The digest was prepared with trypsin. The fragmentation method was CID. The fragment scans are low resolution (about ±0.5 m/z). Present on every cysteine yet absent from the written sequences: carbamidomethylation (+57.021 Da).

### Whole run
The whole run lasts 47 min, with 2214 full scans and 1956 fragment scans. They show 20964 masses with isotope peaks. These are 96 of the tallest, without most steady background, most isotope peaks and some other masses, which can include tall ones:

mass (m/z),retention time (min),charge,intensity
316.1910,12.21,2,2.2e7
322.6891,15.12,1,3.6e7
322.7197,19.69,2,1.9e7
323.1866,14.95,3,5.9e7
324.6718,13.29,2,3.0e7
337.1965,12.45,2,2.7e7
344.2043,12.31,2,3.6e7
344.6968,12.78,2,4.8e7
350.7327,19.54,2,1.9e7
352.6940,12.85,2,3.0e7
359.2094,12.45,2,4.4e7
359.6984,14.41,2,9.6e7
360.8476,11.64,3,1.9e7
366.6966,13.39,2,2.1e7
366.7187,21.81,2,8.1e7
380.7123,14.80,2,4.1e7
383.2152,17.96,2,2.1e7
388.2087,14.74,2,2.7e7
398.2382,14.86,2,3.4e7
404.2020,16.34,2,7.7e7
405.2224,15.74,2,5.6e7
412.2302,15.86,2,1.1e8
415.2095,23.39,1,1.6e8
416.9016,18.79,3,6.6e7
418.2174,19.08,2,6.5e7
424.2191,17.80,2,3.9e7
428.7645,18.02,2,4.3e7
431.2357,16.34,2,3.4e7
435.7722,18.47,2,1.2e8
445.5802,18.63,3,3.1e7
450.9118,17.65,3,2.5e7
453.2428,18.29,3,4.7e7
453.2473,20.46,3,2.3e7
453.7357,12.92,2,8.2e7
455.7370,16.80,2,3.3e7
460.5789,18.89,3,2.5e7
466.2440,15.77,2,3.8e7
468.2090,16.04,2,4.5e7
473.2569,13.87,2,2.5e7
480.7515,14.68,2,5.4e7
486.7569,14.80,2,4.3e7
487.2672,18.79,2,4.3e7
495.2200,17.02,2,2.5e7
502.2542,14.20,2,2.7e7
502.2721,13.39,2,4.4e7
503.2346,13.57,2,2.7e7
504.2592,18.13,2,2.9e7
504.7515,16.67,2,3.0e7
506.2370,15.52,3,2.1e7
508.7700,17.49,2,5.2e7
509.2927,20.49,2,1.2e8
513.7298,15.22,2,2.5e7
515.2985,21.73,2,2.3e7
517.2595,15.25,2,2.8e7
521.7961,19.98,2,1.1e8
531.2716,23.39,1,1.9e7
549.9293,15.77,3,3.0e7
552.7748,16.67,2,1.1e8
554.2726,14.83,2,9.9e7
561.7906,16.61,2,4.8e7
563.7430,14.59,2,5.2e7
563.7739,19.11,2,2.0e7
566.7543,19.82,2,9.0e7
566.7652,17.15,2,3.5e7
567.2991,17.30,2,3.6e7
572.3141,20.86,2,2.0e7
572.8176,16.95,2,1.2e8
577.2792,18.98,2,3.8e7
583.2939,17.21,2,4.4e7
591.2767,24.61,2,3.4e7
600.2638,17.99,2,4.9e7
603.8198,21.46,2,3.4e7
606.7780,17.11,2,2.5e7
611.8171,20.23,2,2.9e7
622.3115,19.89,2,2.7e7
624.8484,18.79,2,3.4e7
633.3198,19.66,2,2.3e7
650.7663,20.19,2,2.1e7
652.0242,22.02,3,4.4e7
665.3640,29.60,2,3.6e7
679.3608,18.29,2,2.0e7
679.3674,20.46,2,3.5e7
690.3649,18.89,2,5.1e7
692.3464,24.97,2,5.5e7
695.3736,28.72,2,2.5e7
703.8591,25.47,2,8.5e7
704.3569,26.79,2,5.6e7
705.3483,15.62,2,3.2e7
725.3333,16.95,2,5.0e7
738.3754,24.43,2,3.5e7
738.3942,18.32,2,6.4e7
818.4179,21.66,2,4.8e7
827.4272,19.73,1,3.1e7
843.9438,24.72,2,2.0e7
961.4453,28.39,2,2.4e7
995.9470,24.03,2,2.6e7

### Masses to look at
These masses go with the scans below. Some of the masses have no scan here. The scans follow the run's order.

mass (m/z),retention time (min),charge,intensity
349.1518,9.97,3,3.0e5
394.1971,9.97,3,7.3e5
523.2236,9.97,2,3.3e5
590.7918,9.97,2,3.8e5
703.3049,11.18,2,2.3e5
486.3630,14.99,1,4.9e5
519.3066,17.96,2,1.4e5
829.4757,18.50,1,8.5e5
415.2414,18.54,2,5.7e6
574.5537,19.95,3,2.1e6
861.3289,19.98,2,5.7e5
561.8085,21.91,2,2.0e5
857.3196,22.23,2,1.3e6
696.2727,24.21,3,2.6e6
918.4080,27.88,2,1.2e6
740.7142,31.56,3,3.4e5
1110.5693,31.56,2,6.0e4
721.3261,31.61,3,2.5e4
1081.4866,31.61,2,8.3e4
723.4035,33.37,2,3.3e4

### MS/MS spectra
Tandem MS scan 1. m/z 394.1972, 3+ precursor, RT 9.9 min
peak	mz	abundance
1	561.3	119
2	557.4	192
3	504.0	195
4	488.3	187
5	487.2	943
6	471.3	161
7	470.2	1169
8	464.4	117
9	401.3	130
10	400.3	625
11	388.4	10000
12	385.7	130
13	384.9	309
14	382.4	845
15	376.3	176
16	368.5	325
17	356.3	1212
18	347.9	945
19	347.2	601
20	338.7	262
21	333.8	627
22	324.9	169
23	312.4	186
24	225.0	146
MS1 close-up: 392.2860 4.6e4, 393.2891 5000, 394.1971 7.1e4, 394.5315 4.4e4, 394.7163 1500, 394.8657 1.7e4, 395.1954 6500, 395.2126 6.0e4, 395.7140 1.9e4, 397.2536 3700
Ranking:
* RPSESHSPQR: 0.99
Assignments:
400.3,y3
487.2,y4
356.3,y6 2+
470.2,b4
347.9,b6 2+
347.2,y6-H2O 2+
338.7,b6-H2O 2+
382.4,b7-H2O 2+ or y3-H2O
388.4,p-H2O 3+
401.3,y3 isotope
471.3,b4 isotope
488.3,y4 isotope

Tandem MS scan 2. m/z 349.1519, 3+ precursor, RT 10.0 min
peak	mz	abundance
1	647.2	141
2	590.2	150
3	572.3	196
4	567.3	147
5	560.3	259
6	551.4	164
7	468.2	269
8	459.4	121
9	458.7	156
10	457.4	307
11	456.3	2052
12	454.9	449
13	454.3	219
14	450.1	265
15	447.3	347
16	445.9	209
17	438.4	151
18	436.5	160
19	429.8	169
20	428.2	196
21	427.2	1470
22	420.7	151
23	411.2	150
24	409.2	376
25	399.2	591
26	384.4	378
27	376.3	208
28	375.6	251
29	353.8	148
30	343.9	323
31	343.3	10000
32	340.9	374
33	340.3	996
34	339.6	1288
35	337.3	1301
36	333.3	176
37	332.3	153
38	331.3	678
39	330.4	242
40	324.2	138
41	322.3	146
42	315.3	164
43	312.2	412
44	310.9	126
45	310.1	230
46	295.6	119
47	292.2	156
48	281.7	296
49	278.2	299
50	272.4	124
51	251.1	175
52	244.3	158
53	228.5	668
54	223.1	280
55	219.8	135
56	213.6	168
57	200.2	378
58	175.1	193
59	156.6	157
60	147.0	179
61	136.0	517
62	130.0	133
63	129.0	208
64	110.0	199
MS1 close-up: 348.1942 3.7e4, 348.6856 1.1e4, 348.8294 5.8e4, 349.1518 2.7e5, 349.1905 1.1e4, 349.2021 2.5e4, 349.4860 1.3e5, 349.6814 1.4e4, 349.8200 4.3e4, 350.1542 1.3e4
Ranking:
* HSDSYGSHR: 0.99
Assignments:
399.2,y3
200.2,y3 2+
456.3,y4
310.1,y5 2+
454.9,y8 2+
340.3,b3
427.2,b4
409.2,b4-H2O
343.3,p-H2O 3+
428.2,b4 isotope
457.4,y4 isotope

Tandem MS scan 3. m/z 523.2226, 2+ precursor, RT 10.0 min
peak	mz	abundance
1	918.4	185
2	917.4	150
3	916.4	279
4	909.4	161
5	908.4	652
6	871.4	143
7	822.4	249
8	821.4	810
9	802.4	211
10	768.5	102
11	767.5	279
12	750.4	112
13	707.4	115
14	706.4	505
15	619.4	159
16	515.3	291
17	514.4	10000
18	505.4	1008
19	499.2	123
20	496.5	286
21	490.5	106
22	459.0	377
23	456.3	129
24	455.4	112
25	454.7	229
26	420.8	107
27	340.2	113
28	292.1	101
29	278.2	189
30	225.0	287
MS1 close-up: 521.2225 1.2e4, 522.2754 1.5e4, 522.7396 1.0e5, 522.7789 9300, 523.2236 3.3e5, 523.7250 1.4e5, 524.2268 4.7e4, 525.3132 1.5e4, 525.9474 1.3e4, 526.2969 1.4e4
Ranking:
* HSDSYGSHR: 0.99
Assignments:
821.4,y7
908.4,y8
454.7,y8 2+
225.0,b2
871.4,b8
514.4,p-H2O 2+
822.4,y7 isotope
909.4,y8 isotope

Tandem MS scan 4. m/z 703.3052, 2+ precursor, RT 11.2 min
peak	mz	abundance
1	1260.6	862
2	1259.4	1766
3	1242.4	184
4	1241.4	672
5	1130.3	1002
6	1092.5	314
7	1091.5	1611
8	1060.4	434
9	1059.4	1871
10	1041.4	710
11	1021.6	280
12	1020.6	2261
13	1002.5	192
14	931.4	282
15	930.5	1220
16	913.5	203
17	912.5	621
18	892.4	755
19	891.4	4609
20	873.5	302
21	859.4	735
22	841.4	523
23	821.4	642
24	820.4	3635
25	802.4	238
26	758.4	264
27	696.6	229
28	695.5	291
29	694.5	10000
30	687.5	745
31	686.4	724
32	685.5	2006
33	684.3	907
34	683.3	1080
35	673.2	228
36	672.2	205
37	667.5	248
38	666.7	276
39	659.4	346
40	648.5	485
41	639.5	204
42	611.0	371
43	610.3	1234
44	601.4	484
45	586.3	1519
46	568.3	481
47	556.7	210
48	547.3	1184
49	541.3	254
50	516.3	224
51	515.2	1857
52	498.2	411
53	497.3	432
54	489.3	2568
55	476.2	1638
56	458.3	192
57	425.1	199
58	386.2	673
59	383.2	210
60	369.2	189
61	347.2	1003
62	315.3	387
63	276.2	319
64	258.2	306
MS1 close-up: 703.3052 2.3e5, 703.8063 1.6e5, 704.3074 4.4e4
Ranking:
* GEQAEADGTAEAEK: 0.99
Assignments:
276.2,y2
347.2,y3
476.2,y4
547.3,y5
648.5,y6
820.4,y8
891.4,y9
1020.6,y10
1091.5,y11
610.3,y12 2+
315.3,b3
386.2,b4
515.2,b5
586.3,b6
758.4,b8
859.4,b9
930.5,b10
1059.4,b11
1259.4,b13
258.2,y2-H2O
458.3,y4-H2O
802.4,y8-H2O
873.5,y9-H2O
1002.5,y10-H2O
369.2,b4-NH3
497.3,b5-H2O
568.3,b6-H2O
683.3,b7-H2O
841.4,b9-H2O
912.5,b10-H2O
1041.4,b11-H2O
1241.4,b13-H2O
694.5,p-H2O 2+
516.3,b5 isotope
821.4,y8 isotope
892.4,y9 isotope
931.4,b10 isotope
1021.6,y10 isotope
1060.4,b11 isotope
1092.5,y11 isotope
1242.4,b13-H2O isotope
1260.6,b13 isotope

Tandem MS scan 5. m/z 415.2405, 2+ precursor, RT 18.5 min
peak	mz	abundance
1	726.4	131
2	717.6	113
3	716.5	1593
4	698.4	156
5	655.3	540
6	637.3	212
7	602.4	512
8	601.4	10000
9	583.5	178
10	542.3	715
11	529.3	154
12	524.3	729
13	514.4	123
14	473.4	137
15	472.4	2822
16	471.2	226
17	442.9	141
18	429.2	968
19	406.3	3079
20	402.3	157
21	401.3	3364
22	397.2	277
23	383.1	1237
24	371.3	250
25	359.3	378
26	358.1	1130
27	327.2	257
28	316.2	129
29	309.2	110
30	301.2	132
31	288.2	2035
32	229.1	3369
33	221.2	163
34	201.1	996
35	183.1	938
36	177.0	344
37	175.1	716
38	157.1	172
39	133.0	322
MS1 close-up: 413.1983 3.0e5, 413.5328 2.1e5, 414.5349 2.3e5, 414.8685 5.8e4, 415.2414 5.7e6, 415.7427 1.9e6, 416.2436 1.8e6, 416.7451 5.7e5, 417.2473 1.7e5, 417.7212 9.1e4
Ranking:
* LDEAILR: 0.98
Assignments:
175.1,y1
288.2,y2
401.3,y3
472.4,y4
601.4,y5
716.5,y6
229.1,b2
358.1,b3
429.2,b4
542.3,b5
655.3,b6
383.1,y3-H2O
524.3,b5-H2O
637.3,b6-H2O
201.1,a2
406.3,p-H2O 2+
402.3,y3 isotope
473.4,y4 isotope
602.4,y5 isotope
717.6,y6 isotope

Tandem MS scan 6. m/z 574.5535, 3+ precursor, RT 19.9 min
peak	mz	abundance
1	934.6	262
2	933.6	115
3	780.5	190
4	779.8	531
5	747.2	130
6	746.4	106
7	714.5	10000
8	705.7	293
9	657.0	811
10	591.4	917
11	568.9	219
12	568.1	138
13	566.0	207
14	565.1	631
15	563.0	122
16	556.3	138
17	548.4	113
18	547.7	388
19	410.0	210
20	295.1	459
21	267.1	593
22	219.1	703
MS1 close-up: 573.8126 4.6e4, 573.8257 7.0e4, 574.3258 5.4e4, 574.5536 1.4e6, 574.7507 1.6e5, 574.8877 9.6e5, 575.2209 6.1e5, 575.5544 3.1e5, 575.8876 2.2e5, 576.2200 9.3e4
Ranking:
* YMDMSGYQMDMHGR: 0.90
Assignments:
547.7,y9 2+
591.4,y10 2+
657.0,y11 2+
714.5,y12 2+
779.8,y13 2+
295.1,b2
410.0,b3
267.1,a2
568.9,p-H2O 3+

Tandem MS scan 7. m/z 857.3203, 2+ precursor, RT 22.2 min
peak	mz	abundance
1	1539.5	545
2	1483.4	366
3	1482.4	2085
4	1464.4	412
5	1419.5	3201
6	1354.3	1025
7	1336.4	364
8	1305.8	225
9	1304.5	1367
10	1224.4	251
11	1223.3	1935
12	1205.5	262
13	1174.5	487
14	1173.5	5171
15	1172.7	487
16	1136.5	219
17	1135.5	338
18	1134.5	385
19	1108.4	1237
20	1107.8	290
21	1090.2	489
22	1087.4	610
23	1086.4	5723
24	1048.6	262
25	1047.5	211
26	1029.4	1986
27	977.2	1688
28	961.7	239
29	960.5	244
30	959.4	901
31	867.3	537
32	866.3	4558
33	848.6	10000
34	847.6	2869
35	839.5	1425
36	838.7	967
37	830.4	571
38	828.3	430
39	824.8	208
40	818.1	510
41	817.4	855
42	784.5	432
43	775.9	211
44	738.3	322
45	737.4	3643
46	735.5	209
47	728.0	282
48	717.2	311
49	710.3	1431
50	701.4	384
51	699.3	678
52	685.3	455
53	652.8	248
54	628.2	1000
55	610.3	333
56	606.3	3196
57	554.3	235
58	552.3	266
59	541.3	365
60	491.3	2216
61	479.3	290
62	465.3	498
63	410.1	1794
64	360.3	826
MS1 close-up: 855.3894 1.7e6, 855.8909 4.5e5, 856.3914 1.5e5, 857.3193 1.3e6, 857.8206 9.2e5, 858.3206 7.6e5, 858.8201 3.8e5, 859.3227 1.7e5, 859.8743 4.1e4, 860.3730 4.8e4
Ranking:
* YMDMSGYQ(deam)MDMQGR: 0.99
Assignments:
360.3,y3
491.3,y4
606.3,y5
737.4,y6
866.3,y7
1029.4,y8
1086.4,y9
1173.5,y10
1304.5,y11
652.8,y11 2+
1419.5,y12
710.3,y12 2+
775.9,y13 2+
410.1,b3
541.3,b4
628.2,b5
685.3,b6
977.2,b8
1108.4,b9
1223.3,b10
1539.5,b13
610.3,b5-H2O
830.4,b7-H2O
959.4,b8-H2O
1205.5,b10-H2O
1336.4,b11-H2O
848.6,p-H2O 2+
738.3,y6 isotope
867.3,y7 isotope
1087.4,y9 isotope
1174.5,y10 isotope
1224.4,b10 isotope

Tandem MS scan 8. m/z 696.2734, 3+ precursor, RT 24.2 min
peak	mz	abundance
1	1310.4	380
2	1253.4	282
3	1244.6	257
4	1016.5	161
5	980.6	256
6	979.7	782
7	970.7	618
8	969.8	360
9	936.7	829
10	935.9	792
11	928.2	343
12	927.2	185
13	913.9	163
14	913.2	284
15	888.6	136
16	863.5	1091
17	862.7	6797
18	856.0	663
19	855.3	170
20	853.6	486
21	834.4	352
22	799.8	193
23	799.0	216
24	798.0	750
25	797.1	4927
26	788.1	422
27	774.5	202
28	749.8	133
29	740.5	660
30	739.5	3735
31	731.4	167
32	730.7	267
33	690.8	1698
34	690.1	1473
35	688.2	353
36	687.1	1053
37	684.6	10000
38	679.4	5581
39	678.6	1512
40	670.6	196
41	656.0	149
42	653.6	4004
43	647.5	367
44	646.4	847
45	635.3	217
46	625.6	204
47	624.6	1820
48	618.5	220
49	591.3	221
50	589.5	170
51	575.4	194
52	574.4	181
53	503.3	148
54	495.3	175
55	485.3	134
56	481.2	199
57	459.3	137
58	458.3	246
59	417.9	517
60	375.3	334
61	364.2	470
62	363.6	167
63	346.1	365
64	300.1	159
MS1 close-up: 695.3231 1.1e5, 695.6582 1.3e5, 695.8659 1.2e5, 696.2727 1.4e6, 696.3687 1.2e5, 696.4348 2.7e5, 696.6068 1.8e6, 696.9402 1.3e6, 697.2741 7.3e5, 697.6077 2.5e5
Ranking:
* (ac)-SSFMDPMHYDGMGMSHSK: 0.99
Assignments:
458.3,y4
646.4,y6
834.4,y8
690.8,y12 2+
739.5,y13 2+
797.1,y14 2+
862.7,y15 2+
935.9,y16 2+
624.6,y16 3+
979.7,y17 2+
653.6,y17 3+
364.2,b3
1253.4,b10
1310.4,b11
647.5,y6 isotope

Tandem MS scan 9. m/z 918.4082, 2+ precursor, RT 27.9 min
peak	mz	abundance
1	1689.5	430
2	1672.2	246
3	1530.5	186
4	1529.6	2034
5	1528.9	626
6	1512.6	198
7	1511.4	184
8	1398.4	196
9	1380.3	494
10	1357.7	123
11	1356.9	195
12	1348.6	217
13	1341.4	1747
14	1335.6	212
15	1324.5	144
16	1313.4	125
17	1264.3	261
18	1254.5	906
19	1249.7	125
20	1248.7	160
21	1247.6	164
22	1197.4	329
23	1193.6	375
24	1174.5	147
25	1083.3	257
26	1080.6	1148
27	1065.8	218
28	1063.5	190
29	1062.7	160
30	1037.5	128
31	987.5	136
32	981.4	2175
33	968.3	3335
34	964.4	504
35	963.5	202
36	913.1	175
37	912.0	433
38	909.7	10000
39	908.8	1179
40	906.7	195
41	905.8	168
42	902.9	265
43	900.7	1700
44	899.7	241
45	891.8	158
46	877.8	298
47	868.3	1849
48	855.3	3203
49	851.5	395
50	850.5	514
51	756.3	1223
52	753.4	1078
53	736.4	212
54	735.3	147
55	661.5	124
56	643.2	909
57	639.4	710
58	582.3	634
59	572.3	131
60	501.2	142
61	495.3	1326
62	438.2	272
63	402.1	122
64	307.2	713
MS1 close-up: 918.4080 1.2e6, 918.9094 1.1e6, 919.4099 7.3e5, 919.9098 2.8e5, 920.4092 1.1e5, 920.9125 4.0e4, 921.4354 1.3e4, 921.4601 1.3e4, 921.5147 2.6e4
Ranking:
* (ac)-DDEVAALVIDNGSGMCK: 0.99
Assignments:
307.2,y2
438.2,y3
495.3,y4
582.3,y5
639.4,y6
753.4,y7
868.3,y8
981.4,y9
1080.6,y10
1193.6,y11
1335.6,y13
643.2,b6
756.3,b7
855.3,b8
968.3,b9
1083.3,b10
1197.4,b11
1254.5,b12
1341.4,b13
1529.6,b15
1689.5,b16
736.4,y7-NH3
850.5,y8-H2O
963.5,y9-H2O
964.4,y9-NH3
909.7,p-H2O 2+
1530.5,b15 isotope

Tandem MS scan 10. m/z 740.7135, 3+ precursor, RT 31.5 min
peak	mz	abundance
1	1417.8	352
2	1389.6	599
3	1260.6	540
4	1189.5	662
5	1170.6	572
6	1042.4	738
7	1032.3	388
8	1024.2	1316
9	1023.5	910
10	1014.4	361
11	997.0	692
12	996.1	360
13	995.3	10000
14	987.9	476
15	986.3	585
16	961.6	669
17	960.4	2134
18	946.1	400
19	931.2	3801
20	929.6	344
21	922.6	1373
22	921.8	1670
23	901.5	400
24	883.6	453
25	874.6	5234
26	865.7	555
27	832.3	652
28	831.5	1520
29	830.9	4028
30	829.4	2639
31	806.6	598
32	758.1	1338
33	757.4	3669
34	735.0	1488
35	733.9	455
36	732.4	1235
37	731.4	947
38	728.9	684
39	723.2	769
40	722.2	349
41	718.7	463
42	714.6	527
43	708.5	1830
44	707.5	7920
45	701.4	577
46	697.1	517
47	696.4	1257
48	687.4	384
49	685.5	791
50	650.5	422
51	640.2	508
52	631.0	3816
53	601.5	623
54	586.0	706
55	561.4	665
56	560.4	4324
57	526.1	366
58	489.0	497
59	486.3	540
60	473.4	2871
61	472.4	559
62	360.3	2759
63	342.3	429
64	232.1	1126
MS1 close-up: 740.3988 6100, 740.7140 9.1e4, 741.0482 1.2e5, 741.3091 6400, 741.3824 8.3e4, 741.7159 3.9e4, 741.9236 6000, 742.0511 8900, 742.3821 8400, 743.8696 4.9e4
Ranking:
* DIDKPFIMPIEDVFSIQGR: 0.99
Assignments:
232.1,y2
360.3,y3
473.4,y4
560.4,y5
707.5,y6
806.6,y7
526.1,y9 2+
1260.6,y11
631.0,y11 2+
696.4,y12 2+
472.4,b4
829.4,b7
960.4,b8
1170.6,b10
586.0,b10 2+
650.5,b11 2+
757.4,b13 2+
830.9,b14 2+
874.6,b15 2+
931.2,b16 2+
995.3,b17 2+
1023.5,b18 2+
342.3,y3-H2O
735.0,p-H2O 3+
561.4,y5 isotope
708.5,y6 isotope
961.6,b8 isotope

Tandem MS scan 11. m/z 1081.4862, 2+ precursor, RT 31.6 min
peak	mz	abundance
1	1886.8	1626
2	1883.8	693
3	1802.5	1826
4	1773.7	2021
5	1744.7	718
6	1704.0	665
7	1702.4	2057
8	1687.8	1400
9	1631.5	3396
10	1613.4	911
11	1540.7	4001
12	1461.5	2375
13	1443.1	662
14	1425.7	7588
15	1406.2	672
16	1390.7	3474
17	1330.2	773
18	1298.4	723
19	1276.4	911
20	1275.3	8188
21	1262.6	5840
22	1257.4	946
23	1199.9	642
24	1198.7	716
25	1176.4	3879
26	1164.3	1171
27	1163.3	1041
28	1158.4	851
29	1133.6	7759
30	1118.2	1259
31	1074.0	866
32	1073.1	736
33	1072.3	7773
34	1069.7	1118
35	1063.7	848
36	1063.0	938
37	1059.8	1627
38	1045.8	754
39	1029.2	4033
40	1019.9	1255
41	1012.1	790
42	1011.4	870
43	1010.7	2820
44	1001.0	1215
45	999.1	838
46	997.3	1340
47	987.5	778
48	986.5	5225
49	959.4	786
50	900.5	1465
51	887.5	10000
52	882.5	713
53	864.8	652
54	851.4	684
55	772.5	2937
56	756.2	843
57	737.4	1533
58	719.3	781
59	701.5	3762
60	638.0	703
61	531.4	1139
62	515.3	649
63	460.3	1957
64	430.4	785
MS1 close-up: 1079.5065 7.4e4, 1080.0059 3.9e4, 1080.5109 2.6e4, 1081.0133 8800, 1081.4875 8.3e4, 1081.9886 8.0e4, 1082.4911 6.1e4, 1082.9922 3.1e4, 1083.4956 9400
Ranking:
* AAGCDFDYEFVDAGLAALEK: 0.99
Assignments:
460.3,y4
531.4,y5
701.5,y7
772.5,y8
887.5,y9
986.5,y10
1133.6,y11
1262.6,y12
1425.7,y13
1540.7,y14
1687.8,y15
1802.5,y16
1010.7,y18 2+
1045.8,y19 2+
737.4,b7
900.5,b8
1029.2,b9
1176.4,b10
1275.3,b11
1390.7,b12
1461.5,b13
1631.5,b15
1702.4,b16
1773.7,b17
1886.8,b18
719.3,b7-H2O
882.5,b8-H2O
1011.4,b9-H2O
1158.4,b10-H2O
1257.4,b11-H2O
1072.3,p-H2O 2+
987.5,y10 isotope
1276.4,b11 isotope

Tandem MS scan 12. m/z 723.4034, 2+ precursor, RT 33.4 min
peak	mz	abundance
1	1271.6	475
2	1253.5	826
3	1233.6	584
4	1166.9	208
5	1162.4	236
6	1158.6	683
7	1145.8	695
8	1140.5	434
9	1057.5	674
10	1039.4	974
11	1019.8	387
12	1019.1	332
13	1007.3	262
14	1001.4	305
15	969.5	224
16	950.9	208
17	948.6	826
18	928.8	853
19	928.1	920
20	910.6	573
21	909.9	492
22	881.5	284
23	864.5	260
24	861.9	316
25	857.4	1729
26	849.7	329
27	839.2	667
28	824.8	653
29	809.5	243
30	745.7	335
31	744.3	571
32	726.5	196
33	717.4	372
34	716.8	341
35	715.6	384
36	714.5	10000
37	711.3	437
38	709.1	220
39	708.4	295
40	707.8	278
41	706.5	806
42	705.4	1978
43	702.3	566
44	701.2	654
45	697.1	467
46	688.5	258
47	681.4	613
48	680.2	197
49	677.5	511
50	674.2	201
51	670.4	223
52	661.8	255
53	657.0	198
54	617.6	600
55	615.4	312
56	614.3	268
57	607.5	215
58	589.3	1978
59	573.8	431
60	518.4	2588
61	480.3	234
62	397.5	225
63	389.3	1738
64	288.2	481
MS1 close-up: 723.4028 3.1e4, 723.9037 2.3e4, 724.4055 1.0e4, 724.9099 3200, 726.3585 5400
Ranking:
* VLTLADMLAETIR: 0.99
Assignments:
288.2,y2
389.3,y3
518.4,y4
589.3,y5
948.6,y8
1233.6,y11
744.3,b7
857.4,b8
928.8,b9
1057.5,b10
1158.6,b11
1271.6,b12
1001.4,y9-H2O
480.3,b5-H2O
726.5,b7-H2O
910.6,b9-H2O
1039.4,b10-H2O
1140.5,b11-H2O
1253.5,b12-H2O
714.5,p-H2O 2+

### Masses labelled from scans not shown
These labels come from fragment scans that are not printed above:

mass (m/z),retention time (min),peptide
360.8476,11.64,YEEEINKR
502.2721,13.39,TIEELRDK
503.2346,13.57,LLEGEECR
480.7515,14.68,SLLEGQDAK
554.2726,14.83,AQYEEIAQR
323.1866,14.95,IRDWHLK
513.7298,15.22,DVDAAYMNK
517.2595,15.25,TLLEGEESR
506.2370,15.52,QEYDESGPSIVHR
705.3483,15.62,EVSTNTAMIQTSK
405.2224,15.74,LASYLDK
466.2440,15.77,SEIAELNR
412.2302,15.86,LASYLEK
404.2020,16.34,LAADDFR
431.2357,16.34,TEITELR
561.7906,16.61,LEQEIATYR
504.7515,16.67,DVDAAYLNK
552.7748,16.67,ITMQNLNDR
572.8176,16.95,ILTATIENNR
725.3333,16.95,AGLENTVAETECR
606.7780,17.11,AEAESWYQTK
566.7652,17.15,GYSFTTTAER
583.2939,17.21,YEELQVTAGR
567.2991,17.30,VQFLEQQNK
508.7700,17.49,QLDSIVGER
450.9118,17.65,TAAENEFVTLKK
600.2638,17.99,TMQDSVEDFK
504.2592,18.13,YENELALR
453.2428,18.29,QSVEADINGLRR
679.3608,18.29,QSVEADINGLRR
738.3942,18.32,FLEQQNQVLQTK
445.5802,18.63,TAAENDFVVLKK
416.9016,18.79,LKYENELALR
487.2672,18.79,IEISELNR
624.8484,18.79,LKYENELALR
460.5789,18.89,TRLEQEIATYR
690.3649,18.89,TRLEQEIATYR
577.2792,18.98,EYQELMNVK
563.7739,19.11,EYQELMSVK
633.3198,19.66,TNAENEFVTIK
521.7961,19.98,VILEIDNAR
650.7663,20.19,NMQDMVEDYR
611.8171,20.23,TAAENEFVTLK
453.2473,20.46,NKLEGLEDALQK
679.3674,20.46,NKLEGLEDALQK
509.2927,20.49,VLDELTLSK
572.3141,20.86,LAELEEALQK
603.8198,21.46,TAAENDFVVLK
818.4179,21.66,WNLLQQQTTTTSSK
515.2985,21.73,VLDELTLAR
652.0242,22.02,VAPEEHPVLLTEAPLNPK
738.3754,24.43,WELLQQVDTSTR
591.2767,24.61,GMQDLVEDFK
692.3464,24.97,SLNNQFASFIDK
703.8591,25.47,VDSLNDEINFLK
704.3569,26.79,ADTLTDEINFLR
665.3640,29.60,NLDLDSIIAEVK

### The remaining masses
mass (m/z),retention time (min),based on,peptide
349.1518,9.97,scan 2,HSDSYGSHR
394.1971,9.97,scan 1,RPSESHSPQR
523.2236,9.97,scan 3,HSDSYGSHR
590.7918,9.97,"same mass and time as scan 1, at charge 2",RPSESHSPQR
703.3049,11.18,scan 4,GEQAEADGTAEAEK
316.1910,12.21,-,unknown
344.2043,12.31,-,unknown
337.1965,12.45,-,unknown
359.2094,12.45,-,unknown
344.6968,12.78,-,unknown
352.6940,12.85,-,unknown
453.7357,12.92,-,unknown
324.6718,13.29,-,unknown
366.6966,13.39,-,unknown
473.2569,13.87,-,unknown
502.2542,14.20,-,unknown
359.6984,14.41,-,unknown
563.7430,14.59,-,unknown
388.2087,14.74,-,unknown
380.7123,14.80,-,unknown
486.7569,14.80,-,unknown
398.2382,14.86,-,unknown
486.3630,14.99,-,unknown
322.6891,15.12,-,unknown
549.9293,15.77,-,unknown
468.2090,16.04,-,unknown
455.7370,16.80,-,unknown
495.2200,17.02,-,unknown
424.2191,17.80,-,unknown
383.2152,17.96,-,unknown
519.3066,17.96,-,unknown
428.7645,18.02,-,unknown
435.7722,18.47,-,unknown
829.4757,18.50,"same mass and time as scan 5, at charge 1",LDEAILR
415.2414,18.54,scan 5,LDEAILR
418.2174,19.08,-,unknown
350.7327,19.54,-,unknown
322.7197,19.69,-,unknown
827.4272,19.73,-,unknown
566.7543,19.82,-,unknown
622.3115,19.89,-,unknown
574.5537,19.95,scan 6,YMDMSGYQMDMHGR
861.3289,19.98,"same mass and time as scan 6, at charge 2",YMDMSGYQMDMHGR
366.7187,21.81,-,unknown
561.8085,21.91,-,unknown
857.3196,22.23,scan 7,YMDMSGYQ(deam)MDMQGR
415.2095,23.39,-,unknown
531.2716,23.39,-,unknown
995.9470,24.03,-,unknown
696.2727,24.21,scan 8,(ac)-SSFMDPMHYDGMGMSHSK
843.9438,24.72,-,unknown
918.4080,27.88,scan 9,(ac)-DDEVAALVIDNGSGMCK
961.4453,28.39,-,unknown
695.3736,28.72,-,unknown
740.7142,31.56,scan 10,DIDKPFIMPIEDVFSIQGR
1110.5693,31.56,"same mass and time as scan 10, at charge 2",DIDKPFIMPIEDVFSIQGR
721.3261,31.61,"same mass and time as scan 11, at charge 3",AAGCDFDYEFVDAGLAALEK
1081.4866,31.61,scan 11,AAGCDFDYEFVDAGLAALEK
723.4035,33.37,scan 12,VLTLADMLAETIR